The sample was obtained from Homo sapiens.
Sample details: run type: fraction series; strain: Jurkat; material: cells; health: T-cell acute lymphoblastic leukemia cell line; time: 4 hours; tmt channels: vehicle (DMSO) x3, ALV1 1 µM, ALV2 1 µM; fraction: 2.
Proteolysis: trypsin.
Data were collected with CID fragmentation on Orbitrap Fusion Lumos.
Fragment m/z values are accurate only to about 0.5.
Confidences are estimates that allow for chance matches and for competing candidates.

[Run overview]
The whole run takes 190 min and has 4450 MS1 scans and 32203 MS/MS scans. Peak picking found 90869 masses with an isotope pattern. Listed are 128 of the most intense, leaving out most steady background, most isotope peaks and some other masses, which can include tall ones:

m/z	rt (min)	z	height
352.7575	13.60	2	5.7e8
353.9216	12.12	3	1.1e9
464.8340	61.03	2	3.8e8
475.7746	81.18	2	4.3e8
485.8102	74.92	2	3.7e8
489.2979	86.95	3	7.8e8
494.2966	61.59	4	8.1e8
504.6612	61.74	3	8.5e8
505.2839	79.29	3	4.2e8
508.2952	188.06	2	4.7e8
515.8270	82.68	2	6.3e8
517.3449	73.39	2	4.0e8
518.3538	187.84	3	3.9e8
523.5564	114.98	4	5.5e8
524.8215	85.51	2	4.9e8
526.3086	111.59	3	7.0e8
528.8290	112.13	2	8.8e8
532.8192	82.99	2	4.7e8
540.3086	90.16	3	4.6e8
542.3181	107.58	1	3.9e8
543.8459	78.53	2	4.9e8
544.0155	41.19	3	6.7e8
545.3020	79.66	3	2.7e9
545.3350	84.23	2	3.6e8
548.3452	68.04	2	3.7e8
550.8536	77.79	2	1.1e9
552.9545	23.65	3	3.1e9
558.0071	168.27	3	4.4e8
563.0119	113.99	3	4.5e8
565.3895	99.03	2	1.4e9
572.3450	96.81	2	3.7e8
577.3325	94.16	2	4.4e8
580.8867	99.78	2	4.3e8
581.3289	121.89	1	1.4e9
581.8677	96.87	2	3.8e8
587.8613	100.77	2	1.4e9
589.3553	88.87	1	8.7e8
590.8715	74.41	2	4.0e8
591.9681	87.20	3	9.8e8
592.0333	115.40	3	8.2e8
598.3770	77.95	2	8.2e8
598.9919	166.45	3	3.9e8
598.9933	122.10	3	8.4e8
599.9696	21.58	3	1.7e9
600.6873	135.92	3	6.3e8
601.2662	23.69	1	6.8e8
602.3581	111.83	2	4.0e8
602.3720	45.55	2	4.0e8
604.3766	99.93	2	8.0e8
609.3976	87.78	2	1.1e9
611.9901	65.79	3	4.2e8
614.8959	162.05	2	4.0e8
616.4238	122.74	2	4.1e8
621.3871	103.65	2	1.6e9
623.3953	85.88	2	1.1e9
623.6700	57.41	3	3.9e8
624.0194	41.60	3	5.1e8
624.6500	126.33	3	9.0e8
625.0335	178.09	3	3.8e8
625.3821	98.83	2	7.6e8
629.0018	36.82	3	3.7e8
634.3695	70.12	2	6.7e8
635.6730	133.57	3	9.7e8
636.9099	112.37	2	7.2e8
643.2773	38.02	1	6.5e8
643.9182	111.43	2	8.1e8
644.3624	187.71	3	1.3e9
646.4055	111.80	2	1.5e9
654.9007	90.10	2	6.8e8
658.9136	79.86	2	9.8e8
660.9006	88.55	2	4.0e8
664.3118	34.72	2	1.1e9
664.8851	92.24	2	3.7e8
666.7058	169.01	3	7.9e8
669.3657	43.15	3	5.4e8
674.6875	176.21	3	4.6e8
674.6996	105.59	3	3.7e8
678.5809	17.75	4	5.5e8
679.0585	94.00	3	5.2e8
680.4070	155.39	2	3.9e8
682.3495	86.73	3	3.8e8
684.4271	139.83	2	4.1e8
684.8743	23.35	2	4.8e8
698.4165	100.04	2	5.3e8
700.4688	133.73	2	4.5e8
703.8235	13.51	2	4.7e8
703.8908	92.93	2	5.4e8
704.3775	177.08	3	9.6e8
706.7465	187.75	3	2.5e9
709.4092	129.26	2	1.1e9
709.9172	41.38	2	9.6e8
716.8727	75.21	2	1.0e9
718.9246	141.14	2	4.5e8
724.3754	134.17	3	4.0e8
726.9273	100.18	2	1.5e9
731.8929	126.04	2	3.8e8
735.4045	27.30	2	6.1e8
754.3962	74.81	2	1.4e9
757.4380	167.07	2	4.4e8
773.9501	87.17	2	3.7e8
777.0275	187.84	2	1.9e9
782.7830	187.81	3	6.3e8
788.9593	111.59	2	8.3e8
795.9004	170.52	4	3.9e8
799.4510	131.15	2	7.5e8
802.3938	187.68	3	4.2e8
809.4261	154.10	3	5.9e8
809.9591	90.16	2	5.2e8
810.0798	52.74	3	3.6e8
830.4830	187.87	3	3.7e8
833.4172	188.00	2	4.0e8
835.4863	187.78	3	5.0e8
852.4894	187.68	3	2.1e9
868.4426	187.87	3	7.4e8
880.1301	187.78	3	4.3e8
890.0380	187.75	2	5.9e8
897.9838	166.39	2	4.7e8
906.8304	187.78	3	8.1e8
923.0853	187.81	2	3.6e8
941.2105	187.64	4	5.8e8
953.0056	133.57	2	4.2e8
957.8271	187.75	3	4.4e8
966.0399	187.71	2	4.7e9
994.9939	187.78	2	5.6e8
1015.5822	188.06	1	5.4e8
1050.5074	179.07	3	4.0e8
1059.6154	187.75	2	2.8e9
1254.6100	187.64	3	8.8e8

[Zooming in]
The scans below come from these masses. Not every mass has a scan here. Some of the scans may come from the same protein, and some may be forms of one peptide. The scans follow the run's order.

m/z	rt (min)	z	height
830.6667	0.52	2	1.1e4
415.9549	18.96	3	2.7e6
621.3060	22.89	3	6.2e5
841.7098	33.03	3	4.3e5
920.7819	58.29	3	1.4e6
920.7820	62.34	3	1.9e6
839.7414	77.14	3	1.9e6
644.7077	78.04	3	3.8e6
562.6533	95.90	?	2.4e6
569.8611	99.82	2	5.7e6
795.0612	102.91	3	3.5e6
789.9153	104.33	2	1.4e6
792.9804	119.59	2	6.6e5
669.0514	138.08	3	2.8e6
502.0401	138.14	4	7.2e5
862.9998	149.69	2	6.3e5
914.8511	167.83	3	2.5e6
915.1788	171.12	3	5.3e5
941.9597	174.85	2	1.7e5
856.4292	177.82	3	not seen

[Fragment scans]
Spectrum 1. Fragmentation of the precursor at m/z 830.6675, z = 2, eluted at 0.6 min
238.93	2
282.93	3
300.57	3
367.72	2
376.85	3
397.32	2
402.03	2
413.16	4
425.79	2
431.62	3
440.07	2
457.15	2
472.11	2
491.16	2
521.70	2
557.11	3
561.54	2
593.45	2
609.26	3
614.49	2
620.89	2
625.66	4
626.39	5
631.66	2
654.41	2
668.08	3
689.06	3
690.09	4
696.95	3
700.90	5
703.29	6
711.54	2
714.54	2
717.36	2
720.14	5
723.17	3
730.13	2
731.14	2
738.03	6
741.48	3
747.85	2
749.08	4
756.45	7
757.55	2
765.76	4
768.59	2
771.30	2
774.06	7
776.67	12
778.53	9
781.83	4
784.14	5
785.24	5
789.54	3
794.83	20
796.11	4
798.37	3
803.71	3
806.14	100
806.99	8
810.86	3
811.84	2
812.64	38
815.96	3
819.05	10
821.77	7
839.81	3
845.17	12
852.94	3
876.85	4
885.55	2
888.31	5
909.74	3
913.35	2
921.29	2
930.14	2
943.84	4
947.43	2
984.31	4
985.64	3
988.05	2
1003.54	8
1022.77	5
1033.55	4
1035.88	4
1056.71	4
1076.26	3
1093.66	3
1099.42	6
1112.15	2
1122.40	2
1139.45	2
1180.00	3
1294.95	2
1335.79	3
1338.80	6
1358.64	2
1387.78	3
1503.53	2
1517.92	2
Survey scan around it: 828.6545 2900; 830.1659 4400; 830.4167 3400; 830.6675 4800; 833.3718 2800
Identified fragments: -
Assignment: no reliable match

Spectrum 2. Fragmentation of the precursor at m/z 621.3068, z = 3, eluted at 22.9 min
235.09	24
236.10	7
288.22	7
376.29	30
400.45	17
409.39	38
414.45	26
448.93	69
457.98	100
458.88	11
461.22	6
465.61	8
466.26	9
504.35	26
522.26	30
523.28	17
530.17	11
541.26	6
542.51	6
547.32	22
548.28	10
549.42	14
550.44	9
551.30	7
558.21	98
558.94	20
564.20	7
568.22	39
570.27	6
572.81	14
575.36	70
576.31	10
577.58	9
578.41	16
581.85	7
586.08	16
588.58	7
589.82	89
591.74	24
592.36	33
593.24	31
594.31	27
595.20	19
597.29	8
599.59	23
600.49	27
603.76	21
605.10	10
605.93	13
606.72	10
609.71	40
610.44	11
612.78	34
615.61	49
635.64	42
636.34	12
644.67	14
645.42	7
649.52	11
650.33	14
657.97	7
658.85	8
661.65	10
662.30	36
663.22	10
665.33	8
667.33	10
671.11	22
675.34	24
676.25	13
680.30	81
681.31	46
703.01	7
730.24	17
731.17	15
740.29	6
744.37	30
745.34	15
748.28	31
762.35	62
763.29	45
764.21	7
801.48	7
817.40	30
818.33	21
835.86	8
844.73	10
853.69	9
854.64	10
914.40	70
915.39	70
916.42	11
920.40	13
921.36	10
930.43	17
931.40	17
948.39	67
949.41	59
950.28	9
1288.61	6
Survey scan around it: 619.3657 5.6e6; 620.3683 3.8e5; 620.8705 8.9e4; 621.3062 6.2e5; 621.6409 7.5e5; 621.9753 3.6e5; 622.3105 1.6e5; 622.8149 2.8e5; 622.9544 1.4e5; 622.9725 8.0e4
Identified fragments: 522.26 y4+; 593.24 y5+ +A; 680.30 y6+ +S; 817.40 y7+ +H; 409.39 y7++; 914.40 y8+ +P; 457.98 y8++; 547.32 b3+ +(tmt)-STE; 675.34 b4+ +Q; 762.35 b5+ +S; 948.39 b6+ +W; 591.74 b8++ +PH; 635.64 b9++ +S; 671.11 b10++ +A; 744.37 b5-H2O+; 930.43 b6-H2O+; 931.40 b6-NH3+; 920.40 a6+; 615.61 p-H2O+++; 548.28 b3+ M+1; 676.25 b4+ M+1; 681.31 y6+ M+1
Assignment: (tmt)-STEQSWPHSAPYSR
How sure: very high

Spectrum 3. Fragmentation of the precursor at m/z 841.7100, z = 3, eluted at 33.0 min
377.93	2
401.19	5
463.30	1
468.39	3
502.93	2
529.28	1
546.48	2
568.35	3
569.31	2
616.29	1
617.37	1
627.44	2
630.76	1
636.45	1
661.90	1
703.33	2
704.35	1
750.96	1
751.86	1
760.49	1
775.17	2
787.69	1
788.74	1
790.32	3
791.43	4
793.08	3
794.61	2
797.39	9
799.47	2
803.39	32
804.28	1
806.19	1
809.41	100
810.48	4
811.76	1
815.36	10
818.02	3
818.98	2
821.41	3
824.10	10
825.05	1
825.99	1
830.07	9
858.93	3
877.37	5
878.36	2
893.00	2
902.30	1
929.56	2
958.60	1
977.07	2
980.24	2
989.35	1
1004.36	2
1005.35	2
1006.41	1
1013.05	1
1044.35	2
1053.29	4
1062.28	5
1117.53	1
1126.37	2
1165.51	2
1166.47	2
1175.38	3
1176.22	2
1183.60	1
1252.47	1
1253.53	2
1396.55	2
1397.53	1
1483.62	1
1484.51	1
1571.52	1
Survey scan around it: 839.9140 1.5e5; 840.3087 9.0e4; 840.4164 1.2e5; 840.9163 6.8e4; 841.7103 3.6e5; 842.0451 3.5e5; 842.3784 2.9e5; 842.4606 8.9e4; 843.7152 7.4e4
Identified fragments: 401.19 y3+ +PER; 703.33 y6+ +SSQ; 790.32 y7+ +S; 877.37 y8+ +S; 824.10 b12++; 1062.28 b17++; 1175.38 b19++ +PE; 568.35 b3-H2O+; 815.36 b12-NH3++ or b12-H2O++; 809.41 p-H3PO4+++; 878.36 y8+ M+1
Assignment: (tmt)-LRSWTS(ph)SGSSC(cam)QSSSSQPER
How sure: very low
Also possible: (tmt)-LRS(ph)WTSSGSSC(cam)QSSSSQPER - very low; (tmt)-LRSWTSS(ph)GSSC(cam)QSSSSQPER - very low; (tmt)-LRSWT(ph)SSGSSC(cam)QSSSSQPER - very low
The site of the modification is ambiguous.

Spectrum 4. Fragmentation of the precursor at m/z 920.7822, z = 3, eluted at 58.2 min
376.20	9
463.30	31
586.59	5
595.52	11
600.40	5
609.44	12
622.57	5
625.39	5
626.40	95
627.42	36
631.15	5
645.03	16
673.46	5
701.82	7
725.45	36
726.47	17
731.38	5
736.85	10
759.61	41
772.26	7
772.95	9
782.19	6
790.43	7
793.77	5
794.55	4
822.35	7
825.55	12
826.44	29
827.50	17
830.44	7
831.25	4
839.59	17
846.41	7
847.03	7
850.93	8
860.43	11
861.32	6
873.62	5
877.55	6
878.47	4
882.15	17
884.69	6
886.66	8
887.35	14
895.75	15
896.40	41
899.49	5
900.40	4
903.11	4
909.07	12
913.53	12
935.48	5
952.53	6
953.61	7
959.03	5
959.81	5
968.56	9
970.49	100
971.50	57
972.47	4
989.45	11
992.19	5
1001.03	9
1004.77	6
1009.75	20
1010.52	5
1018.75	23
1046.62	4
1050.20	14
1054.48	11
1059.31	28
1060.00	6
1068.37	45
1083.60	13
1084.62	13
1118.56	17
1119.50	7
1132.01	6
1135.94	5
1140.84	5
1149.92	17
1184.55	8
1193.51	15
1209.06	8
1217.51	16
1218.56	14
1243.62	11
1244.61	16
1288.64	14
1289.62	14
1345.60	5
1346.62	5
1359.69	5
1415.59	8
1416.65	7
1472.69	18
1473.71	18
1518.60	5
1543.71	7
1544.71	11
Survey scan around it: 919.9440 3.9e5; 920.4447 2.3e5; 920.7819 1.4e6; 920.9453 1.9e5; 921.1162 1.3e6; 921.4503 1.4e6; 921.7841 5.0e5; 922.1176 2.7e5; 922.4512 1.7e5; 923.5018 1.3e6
Identified fragments: 376.20 y1+ +K(tmt); 463.30 y2+ +S; 626.40 y3+ +Y; 725.45 y4+ +V; 826.44 y5+ +T; 913.53 y6+ +S; 970.49 y7+ +G; 1083.60 y8+ +I; 1243.62 y9+ +C(cam); 1415.59 y11+ +GD; 1472.69 y12+ +G; 736.85 y12++; 1543.71 y13+ +A; 886.66 y15++ +EV; 731.38 b4+; 860.43 b5+ +E; 989.45 b6+ +E; 1118.56 b7+ +E; 1217.51 b8+ +V; 609.44 b8++; 1288.64 b9+ +A; 645.03 b9++; 1345.60 b10+ +G; 673.46 b10++; 701.82 b11++ +G; 759.61 b12++ +D; 839.59 b13++ +C(cam); 896.40 b14++ +I; 1018.75 b17++ +GST; 1068.37 b18++ +V; 1149.92 b19++ +Y; 1193.51 b20++ +S; 952.53 y7-H2O+; 887.35 b14-NH3++ or b14-H2O++; 627.42 y3+ M+1; 726.47 y4+ M+1; 827.50 y5+ M+1; 861.32 b5+ M+1; 971.50 y7+ M+1; 1119.50 b7+ M+1; 1218.56 b8+ M+1; 1346.62 b10+ M+1; 1416.65 y11+ M+1; 1473.71 y12+ M+1
Assignment: DK(tmt)EEEEEVAGGDC(cam)IGSTVYSK(tmt)
How sure: very high

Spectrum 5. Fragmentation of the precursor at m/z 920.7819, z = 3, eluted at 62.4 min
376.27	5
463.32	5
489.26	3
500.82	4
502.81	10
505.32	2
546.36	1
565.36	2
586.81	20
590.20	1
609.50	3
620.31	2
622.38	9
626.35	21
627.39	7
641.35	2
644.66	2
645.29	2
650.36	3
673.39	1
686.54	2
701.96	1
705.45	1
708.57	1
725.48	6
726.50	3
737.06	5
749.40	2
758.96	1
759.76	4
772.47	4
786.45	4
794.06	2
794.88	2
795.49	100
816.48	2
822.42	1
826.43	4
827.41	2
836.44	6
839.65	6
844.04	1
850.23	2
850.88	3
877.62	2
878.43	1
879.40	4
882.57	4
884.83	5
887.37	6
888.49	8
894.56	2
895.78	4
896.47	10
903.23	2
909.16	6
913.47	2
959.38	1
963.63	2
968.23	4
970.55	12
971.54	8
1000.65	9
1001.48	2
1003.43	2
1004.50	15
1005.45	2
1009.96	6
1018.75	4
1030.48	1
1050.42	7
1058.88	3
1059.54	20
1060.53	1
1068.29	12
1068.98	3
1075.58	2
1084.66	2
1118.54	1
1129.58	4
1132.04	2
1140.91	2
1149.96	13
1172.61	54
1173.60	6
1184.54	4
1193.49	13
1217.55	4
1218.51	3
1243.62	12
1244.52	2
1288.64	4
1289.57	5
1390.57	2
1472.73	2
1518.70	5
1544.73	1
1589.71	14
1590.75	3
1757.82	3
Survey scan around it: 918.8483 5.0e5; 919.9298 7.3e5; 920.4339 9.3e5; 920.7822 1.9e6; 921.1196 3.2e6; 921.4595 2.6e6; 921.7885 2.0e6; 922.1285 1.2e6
Same precursor as scan 4, but 4 min later. Recurring here: scan 4's y2+, y3+, y4+, y5+, y7+, y9+, y12+ and y12++.
Identified fragments: 376.27 y1+ +K(tmt); 463.32 y2+ +S; 626.35 y3+ +Y; 725.48 y4+ +V; 826.43 y5+ +T; 970.55 y7+ +GS; 1243.62 y9+ +C(cam)I; 622.38 y9++; 1472.73 y12+ +GGD; 737.06 y12++; 772.47 y13++ +A; 1217.55 b8+; 1288.64 b9+ +A; 1068.29 b18++; 1149.96 b19++ +Y; 1193.49 b20++ +S; 627.39 y3+ M+1; 726.50 y4+ M+1; 827.41 y5+ M+1; 971.54 y7+ M+1; 1218.51 b8+ M+1; 1244.52 y9+ M+1
Assignment: DK(tmt)EEEEEVAGGDC(cam)IGSTVYSK(tmt)
How sure: very high

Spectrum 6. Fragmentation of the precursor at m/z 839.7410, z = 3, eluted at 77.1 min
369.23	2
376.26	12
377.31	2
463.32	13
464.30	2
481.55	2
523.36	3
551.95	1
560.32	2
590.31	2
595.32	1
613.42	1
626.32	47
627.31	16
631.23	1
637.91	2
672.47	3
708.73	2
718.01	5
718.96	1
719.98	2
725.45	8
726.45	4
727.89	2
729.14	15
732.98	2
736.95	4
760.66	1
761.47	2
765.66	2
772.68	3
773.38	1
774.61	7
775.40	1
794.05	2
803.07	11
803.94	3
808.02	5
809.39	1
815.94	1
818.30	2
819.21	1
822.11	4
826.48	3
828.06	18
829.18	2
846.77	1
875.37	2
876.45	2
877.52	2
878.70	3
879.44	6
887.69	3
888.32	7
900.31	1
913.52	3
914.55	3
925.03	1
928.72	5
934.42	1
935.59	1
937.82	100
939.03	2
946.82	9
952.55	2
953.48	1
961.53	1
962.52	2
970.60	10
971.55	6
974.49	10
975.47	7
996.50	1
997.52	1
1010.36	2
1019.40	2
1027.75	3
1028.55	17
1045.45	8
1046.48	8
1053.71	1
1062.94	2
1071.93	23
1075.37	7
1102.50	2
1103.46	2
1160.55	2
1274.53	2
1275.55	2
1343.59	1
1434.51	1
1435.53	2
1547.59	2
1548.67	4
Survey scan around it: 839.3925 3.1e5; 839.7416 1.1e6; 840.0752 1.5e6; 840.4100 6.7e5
Relative to scan 5, the neutral mass is about 243.12 Da lighter. The peaks in common include scan 5's y1+, y2+, y3+, y4+, y5+, y7+, y12++ and y13++. Moved by the same mass, divided by the ion's charge: scan 5's b8+ to 974.49 (b6+ here), b9+ to 1045.45 (b7+ here), b18++ to 946.82 (b16++ here), b20++ to 1071.93 (b18++ here).
Identified fragments: 376.26 y1+ +K(tmt); 463.32 y2+ +S; 626.32 y3+ +Y; 725.45 y4+ +V; 826.48 y5+ +T; 913.52 y6+ +S; 970.60 y7+ +G; 736.95 y12++; 772.68 y13++ +A; 822.11 y14++ +V; 974.49 b6+; 1045.45 b7+ +A; 1274.53 b10+ +GGD; 637.91 b10++; 718.01 b11++ +C(cam); 1547.59 b12+ +I; 803.07 b13++ +G; 946.82 b16++ +STV; 1071.93 b18++ +YS; 727.89 y12-H2O++; 937.82 b16-H2O++; 377.31 y1+ M+1; 464.30 y2+ M+1; 627.31 y3+ M+1; 726.45 y4+ M+1; 971.55 y7+ M+1; 975.47 b6+ M+1; 1275.55 b10+ M+1
Assignment: (tmt)-EEEEEVAGGDC(cam)IGSTVYSK(tmt)
How sure: very high

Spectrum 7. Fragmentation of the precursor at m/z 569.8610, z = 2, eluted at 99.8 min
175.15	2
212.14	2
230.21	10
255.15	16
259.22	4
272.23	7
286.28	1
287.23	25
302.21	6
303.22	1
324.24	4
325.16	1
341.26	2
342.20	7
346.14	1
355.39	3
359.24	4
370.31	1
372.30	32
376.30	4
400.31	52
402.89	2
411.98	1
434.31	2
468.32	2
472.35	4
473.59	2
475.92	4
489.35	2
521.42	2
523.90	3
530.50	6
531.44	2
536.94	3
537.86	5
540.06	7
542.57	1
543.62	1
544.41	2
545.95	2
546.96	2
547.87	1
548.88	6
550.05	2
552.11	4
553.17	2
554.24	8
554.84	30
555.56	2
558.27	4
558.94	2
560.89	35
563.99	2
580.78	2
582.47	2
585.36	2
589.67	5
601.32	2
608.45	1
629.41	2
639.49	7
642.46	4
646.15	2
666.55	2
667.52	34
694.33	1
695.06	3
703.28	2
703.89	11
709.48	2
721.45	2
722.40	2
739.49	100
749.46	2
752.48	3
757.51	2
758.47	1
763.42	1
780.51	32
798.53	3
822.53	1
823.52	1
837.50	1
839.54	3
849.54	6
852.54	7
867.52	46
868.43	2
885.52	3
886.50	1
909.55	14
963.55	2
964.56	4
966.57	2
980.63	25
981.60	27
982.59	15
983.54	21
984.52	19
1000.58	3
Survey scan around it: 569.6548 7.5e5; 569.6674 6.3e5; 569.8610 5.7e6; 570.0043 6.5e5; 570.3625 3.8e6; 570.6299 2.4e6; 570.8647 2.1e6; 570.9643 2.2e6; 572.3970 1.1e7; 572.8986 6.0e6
Identified fragments: 175.15 y1+ +R; 272.23 y2+ +P; 359.24 y3+ +S; 472.35 y4+ +L; 642.46 y6+ +GL; 739.49 y7+ +P; 852.54 y8+ +L; 287.23 b1+ +(tmt)-G; 400.31 b2+ +L; 554.24 b4+ +PG; 667.52 b5+ +L; 780.51 b6+ +L; 867.52 b7+ +S; 964.56 b8+ +P; 255.15 y2-NH3+; 342.20 y3-NH3+; 721.45 y7-H2O+; 849.54 b7-H2O+; 259.22 a1+; 372.30 a2+; 639.49 a5+; 839.54 a7+; 560.89 p-H2O++; 868.43 b7+ M+1
Assignment: (tmt)-GLPGLLSPR
How sure: very high

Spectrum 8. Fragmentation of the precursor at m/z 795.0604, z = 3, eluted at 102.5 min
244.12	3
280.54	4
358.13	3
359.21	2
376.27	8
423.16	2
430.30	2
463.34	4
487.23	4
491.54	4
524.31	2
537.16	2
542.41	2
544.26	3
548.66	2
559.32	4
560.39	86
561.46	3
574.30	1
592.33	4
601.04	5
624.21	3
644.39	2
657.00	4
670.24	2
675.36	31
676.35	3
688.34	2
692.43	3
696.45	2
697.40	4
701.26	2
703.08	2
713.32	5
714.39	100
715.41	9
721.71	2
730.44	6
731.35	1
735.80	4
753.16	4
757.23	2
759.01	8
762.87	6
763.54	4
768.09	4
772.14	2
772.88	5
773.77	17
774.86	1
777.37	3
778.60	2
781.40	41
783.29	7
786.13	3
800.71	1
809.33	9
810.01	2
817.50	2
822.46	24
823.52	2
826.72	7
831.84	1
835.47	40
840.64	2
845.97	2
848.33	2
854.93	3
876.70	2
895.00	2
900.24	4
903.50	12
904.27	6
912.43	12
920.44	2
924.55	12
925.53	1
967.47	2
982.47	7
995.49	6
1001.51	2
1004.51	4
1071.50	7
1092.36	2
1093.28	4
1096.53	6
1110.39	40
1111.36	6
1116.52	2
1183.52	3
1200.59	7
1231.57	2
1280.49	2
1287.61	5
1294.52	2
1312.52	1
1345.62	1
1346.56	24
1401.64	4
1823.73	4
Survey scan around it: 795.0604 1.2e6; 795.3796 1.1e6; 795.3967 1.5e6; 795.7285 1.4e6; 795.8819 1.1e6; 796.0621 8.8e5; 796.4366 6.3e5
Identified fragments: 376.27 y1+ +K(tmt); 463.34 y2+ +S; 560.39 y3+ +P; 675.36 y4+ +D; 822.46 y5+ +F; 982.47 y6+ +C(cam); 1096.53 y7+ +N; 1183.52 y8+ +S; 657.00 y9++ +E; 730.44 y10++ +M(ox); 835.47 y12++ +PI; 544.26 b3+ +(tmt)-EAN; 714.39 b5+ +GL; 924.55 b7+ +PI; 1071.50 b8+ +M(ox); 1200.59 b9+ +E; 601.04 b9++; 1287.61 b10+ +S; 1401.64 b11+ +N; 701.26 b11++; 781.40 b12++ +C(cam); 854.93 b13++ +F; 1823.73 b14+ +D; 912.43 b14++; 542.41 y3-H2O+; 697.40 b5-NH3+; 692.43 b11-H2O++; 845.97 b13-H2O++; 903.50 b14-H2O++; 995.49 b16-H2O++; 561.46 y3+ M+1; 676.35 y4+ M+1; 715.41 b5+ M+1; 823.52 y5+ M+1; 925.53 b7+ M+1
Assignment: (tmt)-EANGLPIM(ox)ESNC(cam)FDPSK(tmt)
How sure: very high

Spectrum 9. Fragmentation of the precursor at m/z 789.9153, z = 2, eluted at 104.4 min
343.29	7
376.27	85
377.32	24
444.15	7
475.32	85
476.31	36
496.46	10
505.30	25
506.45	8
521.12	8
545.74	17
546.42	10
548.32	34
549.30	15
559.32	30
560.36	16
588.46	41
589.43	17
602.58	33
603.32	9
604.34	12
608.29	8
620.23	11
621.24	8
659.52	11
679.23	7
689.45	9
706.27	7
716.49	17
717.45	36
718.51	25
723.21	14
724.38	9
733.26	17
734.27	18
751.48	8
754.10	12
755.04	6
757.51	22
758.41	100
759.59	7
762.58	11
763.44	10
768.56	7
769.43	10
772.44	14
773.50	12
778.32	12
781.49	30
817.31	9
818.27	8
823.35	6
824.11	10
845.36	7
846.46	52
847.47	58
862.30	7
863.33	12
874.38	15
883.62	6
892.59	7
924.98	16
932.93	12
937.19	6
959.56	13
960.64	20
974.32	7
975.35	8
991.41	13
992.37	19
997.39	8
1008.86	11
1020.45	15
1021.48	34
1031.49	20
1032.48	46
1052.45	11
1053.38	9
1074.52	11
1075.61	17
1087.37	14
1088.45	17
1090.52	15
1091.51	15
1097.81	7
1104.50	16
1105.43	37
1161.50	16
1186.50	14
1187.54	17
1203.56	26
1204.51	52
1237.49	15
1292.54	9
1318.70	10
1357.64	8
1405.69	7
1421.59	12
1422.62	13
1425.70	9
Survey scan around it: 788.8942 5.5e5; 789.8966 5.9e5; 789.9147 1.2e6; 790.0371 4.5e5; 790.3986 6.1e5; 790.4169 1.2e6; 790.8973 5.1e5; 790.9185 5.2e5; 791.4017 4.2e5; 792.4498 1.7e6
Identified fragments: 376.27 y1+ +K(tmt); 475.32 y2+ +V; 588.46 y3+ +I; 717.45 y4+ +E; 846.46 y5+ +E; 959.56 y6+ +I; 1074.52 y7+ +D; 659.52 y9++ +DQ; 716.49 y10++ +N; 505.30 b4+; 620.23 b5+ +D; 733.26 b6+ +I; 862.30 b7+ +E; 991.41 b8+ +E; 1104.50 b9+ +I; 1203.56 b10+ +V; 845.36 b7-NH3+; 974.32 b8-NH3+; 1186.50 b10-NH3+; 377.32 y1+ M+1; 476.31 y2+ M+1; 506.45 b4+ M+1; 589.43 y3+ M+1
Assignment: FNDQDIEEIVK(tmt)
How sure: very high

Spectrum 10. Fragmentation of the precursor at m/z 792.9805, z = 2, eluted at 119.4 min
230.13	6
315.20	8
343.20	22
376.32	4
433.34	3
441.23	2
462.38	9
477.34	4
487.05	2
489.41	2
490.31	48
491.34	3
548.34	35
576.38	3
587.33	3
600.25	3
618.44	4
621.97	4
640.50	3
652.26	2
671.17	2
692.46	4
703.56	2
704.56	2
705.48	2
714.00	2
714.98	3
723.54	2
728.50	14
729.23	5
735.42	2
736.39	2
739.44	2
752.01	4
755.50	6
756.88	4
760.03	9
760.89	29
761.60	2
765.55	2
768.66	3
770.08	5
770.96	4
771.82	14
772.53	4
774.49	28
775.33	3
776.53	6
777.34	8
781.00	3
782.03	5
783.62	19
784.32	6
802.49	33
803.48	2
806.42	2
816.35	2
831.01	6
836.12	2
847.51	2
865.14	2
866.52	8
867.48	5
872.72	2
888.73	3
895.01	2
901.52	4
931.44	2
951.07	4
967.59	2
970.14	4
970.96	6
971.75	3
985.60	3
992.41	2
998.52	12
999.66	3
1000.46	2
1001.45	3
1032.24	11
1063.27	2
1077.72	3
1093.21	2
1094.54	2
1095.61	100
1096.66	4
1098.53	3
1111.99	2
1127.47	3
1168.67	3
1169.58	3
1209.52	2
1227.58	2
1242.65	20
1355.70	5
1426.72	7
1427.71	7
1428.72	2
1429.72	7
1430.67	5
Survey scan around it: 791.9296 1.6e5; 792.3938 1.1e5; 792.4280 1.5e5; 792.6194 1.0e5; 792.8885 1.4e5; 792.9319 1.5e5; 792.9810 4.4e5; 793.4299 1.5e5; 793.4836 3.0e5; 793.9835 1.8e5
Identified fragments: 376.32 y1+ +K(tmt); 433.34 y2+ +G; 618.44 y4+ +GQ; 802.49 y6+ +PS; 901.52 y7+ +V; 998.52 y8+ +P; 1095.61 y9+ +P; 548.34 y9++; 1242.65 y10+ +F; 343.20 b1+ +(tmt)-L; 490.31 b2+ +F; 587.33 b3+ +P; 783.62 b5+ +PV; 967.59 b7+ +PS; 765.55 b5-H2O+; 315.20 a1+; 462.38 a2+; 755.50 a5+; 491.34 b2+ M+1; 803.48 y6+ M+1; 999.66 y8+ M+1; 1096.66 y9+ M+1
Assignment: (tmt)-LFPPVPSGQGK(tmt)
How sure: very high

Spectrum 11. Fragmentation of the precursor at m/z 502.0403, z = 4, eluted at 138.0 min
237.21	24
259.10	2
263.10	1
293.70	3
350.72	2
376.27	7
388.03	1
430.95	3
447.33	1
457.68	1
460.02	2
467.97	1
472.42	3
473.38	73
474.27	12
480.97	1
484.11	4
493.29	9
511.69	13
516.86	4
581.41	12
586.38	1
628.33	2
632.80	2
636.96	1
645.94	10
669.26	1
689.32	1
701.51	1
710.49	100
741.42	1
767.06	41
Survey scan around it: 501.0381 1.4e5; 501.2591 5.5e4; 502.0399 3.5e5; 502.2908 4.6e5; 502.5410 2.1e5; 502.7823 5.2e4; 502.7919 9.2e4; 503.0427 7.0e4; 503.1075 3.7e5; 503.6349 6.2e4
Identified fragments: 376.27 y1+ +K(tmt); 473.38 y2+ +P; 237.21 y2++; 293.70 y3++ +L; 516.86 b7++; 581.41 b8++ +E; 645.94 b9++ +E; 710.49 b10++ +E; 767.06 b11++ +L; 474.27 y2+ M+1
Assignment: (tmt)-RGDIFTLEEELPK(tmt)
How sure: very high

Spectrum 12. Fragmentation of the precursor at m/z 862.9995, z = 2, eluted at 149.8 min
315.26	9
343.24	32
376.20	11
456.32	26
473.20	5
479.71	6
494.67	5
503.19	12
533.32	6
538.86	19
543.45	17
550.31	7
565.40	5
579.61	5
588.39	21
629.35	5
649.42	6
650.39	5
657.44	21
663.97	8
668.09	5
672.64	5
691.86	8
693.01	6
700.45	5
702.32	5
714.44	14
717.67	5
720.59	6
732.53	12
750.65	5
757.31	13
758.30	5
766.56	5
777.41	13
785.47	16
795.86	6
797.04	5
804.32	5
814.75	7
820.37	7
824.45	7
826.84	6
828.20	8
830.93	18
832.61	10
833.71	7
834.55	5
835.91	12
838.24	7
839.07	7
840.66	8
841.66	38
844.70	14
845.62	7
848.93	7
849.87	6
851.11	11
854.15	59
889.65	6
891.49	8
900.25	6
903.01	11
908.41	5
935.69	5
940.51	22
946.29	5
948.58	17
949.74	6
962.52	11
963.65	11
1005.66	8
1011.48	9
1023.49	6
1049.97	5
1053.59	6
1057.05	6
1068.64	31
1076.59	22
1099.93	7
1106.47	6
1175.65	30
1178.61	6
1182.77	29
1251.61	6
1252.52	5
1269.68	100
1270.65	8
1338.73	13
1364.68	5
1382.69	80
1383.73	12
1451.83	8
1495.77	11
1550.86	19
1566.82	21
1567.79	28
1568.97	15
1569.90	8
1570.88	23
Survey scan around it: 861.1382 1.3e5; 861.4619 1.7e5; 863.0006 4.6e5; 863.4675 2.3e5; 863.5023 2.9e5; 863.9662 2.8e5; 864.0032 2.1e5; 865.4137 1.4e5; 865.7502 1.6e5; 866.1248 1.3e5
Identified fragments: 550.31 y4+; 649.42 y5+ +V; 777.41 y7+ +GA; 940.51 y8+ +Y; 1011.48 y9+ +A; 1068.64 y10+ +G; 1182.77 y11+ +N; 1269.68 y12+ +S; 1382.69 y13+ +I; 691.86 y13++; 343.24 b1+ +(tmt)-L; 456.32 b2+ +I; 543.45 b3+ +S; 657.44 b4+ +N; 714.44 b5+ +G; 785.47 b6+ +A; 948.58 b7+ +Y; 1005.66 b8+ +G; 1076.59 b9+ +A; 1175.65 b10+ +V; 1338.73 b11+ +Y; 1451.83 b12+ +L; 1550.86 b13+ +V; 533.32 y4-NH3+; 1251.61 y12-H2O+; 1364.68 y13-H2O+; 315.26 a1+; 629.35 a4+; 854.15 p-H2O++; 949.74 b7+ M+1; 1252.52 y12-H2O+ M+1; 1270.65 y12+ M+1; 1383.73 y13+ M+1
Assignment: (tmt)-LISNGAYGAVYLVR
How sure: very high

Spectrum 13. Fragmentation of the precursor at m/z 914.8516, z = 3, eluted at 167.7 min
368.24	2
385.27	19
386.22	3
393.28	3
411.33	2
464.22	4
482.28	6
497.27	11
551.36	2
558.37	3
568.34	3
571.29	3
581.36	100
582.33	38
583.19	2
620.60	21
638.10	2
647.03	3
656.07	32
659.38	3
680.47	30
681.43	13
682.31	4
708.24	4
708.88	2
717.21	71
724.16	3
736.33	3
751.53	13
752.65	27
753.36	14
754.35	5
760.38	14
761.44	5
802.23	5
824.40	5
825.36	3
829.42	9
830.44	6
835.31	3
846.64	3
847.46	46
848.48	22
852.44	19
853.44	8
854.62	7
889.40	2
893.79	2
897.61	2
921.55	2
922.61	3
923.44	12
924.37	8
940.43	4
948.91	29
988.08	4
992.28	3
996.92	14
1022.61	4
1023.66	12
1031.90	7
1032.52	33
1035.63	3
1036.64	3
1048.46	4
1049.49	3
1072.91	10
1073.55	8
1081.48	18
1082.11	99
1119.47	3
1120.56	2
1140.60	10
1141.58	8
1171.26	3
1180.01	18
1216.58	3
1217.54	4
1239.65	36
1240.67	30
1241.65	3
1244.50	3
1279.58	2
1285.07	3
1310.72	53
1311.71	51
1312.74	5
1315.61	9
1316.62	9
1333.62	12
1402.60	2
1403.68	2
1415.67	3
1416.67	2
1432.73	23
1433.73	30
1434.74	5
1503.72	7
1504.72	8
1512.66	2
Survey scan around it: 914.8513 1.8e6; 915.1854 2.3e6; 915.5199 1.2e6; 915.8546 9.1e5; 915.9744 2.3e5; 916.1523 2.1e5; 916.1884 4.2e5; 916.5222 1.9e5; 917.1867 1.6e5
Identified fragments: 385.27 y3+ +PLR; 581.36 y5+ +PV; 680.47 y6+ +V; 751.53 y7+ +A; 921.55 y9+ +GL; 1035.63 y10+ +N; 1432.73 y14+; 717.21 y14++; 1503.72 y15+ +A; 752.65 y15++; 948.91 y19++; 558.37 b3+ +(tmt)-SLQ; 659.38 b4+ +T; 760.38 b5+ +T; 847.46 b6+ +S; 1140.60 b9+ +PPV; 1239.65 b10+ +V; 1310.72 b11+ +A; 656.07 b11++; 996.92 b18++; 1032.52 b19++ +A; 1081.48 b20++ +V; 1180.01 b22++ +PV; 829.42 b6-H2O+; 386.22 y3+ M+1; 582.33 y5+ M+1; 681.43 y6+ M+1; 761.44 b5+ M+1; 848.48 b6+ M+1; 1141.58 b9+ M+1; 1240.67 b10+ M+1; 1311.71 b11+ M+1; 1504.72 y15+ M+1
Assignment: (tmt)-SLQTTSPPVVAPGNENGLAVPVPLR
How sure: very high

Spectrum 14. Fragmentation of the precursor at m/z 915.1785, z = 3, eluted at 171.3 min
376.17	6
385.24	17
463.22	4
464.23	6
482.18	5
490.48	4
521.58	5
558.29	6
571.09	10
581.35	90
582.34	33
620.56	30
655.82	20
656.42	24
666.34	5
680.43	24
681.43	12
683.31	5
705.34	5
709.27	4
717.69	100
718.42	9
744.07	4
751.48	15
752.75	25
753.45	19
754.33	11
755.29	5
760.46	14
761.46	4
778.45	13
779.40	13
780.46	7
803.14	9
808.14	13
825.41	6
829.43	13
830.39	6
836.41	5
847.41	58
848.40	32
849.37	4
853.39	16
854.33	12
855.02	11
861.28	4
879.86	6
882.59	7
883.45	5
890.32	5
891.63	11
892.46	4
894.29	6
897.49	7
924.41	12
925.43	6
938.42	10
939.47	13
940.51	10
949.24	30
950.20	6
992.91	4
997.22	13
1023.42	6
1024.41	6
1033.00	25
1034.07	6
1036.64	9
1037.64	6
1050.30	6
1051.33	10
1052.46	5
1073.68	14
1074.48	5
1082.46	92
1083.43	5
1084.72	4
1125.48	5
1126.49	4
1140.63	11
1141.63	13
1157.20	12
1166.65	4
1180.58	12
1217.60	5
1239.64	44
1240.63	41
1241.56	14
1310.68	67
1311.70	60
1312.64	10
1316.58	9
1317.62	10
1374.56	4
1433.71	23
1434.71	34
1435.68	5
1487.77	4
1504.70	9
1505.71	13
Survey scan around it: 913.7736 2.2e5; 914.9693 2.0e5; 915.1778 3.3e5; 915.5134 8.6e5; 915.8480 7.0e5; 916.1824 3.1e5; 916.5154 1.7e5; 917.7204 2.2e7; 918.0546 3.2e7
Relative to scan 13, this peptide measures about 0.98 Da heavier. The peaks in common include that scan's b19++, y3+, y5+, y6+, y7+, y14++, y15++ and y19++.
Identified fragments: 385.24 y3+ +PLR; 581.35 y5+ +PV; 680.43 y6+ +V; 751.48 y7+ +A; 1036.64 y10+ +N(deam)GL; 1433.71 y14+; 717.69 y14++; 1504.70 y15+ +A; 752.75 y15++; 949.24 y19++; 558.29 b3+ +(tmt)-SLQ; 760.46 b5+ +TT; 847.41 b6+ +S; 1140.63 b9+ +PPV; 1239.64 b10+ +V; 1310.68 b11+ +A; 997.22 b18++; 1033.00 b19++ +A; 1082.46 b20++ +V; 1180.58 b22++ +PV; 1487.77 y15-NH3+; 891.63 y18-H2O++; 829.43 b6-H2O+; 582.34 y5+ M+1; 681.43 y6+ M+1; 761.46 b5+ M+1; 848.40 b6+ M+1; 1037.64 y10+ M+1; 1240.63 b10+ M+1; 1311.70 b11+ M+1
Assignment: (tmt)-SLQTTSPPVVAPGNEN(deam)GLAVPVPLR
How sure: high

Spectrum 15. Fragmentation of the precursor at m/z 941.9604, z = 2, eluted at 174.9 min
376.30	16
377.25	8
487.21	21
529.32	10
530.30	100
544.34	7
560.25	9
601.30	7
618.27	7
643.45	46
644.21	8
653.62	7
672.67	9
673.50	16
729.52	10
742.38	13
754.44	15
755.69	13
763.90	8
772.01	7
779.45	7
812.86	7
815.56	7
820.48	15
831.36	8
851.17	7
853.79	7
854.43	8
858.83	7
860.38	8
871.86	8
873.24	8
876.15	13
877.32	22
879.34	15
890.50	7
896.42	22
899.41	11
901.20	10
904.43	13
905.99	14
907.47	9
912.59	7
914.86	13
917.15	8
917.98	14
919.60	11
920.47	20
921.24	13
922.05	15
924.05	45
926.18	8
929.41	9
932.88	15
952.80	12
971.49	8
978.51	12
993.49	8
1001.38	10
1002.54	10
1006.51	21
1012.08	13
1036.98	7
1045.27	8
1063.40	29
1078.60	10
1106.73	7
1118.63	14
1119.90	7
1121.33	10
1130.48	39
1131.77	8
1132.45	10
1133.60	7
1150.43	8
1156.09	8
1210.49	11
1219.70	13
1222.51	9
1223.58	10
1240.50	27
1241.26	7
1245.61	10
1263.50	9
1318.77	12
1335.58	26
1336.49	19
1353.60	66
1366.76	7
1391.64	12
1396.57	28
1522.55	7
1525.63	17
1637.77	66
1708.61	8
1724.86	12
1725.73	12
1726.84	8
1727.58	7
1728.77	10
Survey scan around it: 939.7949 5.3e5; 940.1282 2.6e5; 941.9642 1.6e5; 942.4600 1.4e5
Identified fragments: 877.32 y8+; 1210.49 y10+ +FW; 1396.57 y11+ +W; 1525.63 y12+ +E; 487.21 b2+ +(tmt)-QE; 673.50 b3+ +W; 1006.51 b5+ +FW; 1150.43 b7+ +GS; 1263.50 b8+ +I; 1391.64 b9+ +Q; 1522.55 b10+ +M; 1637.77 b11+ +D; 1708.61 b12+ +A; 860.38 y8-NH3+; 1132.45 b7-H2O+; 1245.61 b8-H2O+; 978.51 a5+; 820.48 b4+ or y7+; 1063.40 y9+ or b6+; 932.88 p-H2O++
Assignment: (tmt)-QEWFWGSIQMDAR
How sure: very high

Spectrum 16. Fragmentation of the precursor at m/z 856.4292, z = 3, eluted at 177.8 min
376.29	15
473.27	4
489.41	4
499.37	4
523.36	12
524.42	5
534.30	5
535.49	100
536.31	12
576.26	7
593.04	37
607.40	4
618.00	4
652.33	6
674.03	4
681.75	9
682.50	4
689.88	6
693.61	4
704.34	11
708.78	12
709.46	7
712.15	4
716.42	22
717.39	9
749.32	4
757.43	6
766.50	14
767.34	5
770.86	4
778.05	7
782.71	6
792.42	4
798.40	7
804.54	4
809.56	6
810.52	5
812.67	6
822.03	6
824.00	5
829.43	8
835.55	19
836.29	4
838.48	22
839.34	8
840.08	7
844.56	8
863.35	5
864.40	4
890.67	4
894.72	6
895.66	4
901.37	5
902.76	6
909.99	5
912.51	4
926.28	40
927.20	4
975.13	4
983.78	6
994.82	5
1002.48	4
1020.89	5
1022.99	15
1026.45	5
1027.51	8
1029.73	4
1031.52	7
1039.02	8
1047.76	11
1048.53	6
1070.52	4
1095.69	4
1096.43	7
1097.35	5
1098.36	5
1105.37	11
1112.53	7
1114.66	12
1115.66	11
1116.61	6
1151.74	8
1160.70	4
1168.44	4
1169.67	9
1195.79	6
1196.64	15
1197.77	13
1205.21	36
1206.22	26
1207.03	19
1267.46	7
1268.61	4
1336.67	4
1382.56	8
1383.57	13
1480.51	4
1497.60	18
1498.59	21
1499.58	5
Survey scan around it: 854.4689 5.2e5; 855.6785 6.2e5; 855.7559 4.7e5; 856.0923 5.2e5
Identified fragments: 376.29 y1+ +K(tmt); 523.36 y2+ +F; 652.33 y3+ +E; 766.50 y4+ +N; 535.49 y6++ +FR; 593.04 y7++ +D; 926.28 y13++; 1047.76 y15++ +QD; 473.27 b2+ +(tmt)-NE; 716.42 b4+ +QD; 863.35 b5+ +F; 1026.45 b6+ +Y; 1168.44 b8+ +AA; 1382.56 b10+ +VD; 1497.60 b11+ +D; 524.42 y2+ M+1; 717.39 b4+ M+1; 767.34 y4+ M+1; 1498.59 b11+ M+1
Assignment: (tmt)-NEQDFYAAVDDFRNEFK(tmt) picked at isotope +1
How sure: moderate
Also possible: (tmt)-NEQ(deam)DFYAAVDDFRNEFK(tmt) - very low; (tmt)-NEQDFYAAVDDFRN(deam)EFK(tmt) - very low; (tmt)-N(deam)EQDFYAAVDDFRNEFK(tmt) - very low
Either deamidation, or the instrument picked a heavier isotope.

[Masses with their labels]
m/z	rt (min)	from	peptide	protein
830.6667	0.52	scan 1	unknown	-
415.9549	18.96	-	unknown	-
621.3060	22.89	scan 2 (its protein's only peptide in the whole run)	(tmt)-STEQSWPHSAPYSR	LMTK2 (rests on one peptide)
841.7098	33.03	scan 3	(tmt)-LRSWTS(ph)SGSSC(cam)QSSSSQPER (site uncertain)	MAST3
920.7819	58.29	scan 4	DK(tmt)EEEEEVAGGDC(cam)IGSTVYSK(tmt)	SAAL1
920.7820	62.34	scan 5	DK(tmt)EEEEEVAGGDC(cam)IGSTVYSK(tmt)	SAAL1
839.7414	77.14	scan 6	(tmt)-EEEEEVAGGDC(cam)IGSTVYSK(tmt)	SAAL1
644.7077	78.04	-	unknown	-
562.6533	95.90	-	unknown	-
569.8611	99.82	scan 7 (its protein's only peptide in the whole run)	(tmt)-GLPGLLSPR	HPS6 (rests on one peptide)
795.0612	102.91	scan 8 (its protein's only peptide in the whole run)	(tmt)-EANGLPIM(ox)ESNC(cam)FDPSK(tmt)	NDUFB11 (rests on one peptide)
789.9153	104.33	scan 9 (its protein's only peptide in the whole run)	FNDQDIEEIVK(tmt)	RTF1 (rests on one peptide)
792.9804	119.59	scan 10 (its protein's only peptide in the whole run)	(tmt)-LFPPVPSGQGK(tmt)	ERICH1 (rests on one peptide)
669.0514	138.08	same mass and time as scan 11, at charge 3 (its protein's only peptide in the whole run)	(tmt)-RGDIFTLEEELPK(tmt)	KDM4B (rests on one peptide)
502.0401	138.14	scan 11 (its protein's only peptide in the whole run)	(tmt)-RGDIFTLEEELPK(tmt)	KDM4B (rests on one peptide)
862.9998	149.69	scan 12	(tmt)-LISNGAYGAVYLVR	MAST3 (or a close relative)
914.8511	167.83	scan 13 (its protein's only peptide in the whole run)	(tmt)-SLQTTSPPVVAPGNENGLAVPVPLR	STK10 (rests on one peptide)
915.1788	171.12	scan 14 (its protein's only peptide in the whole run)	(tmt)-SLQTTSPPVVAPGNEN(deam)GLAVPVPLR	STK10 (rests on one peptide)
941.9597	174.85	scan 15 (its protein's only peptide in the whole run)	(tmt)-QEWFWGSIQMDAR	ECT2 (rests on one peptide)
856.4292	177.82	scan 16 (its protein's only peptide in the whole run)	(tmt)-NEQDFYAAVDDFRNEFK(tmt) picked at isotope +1 (uncertain)	ECT2 (rests on one peptide)

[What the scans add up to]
- Scans 3 and 12: 2 peptides of Microtubule-associated serine/threonine-protein kinase 3 (MAST3, O60307). These scans cover residues 372-385 and 752-771 of its 1309 residues. 1 of the peptides could also come from a close relative.
- Scans 4, 5 and 6: 2 peptides of Protein SAAL1 (SAAL1, Q96ER3). These scans cover residues 13-33 of its 474 residues.
- Scans 15 and 16: 2 peptides of Protein ECT2 (ECT2, Q9H8V3). These scans cover residues 251-267 and 334-346 of its 914 residues.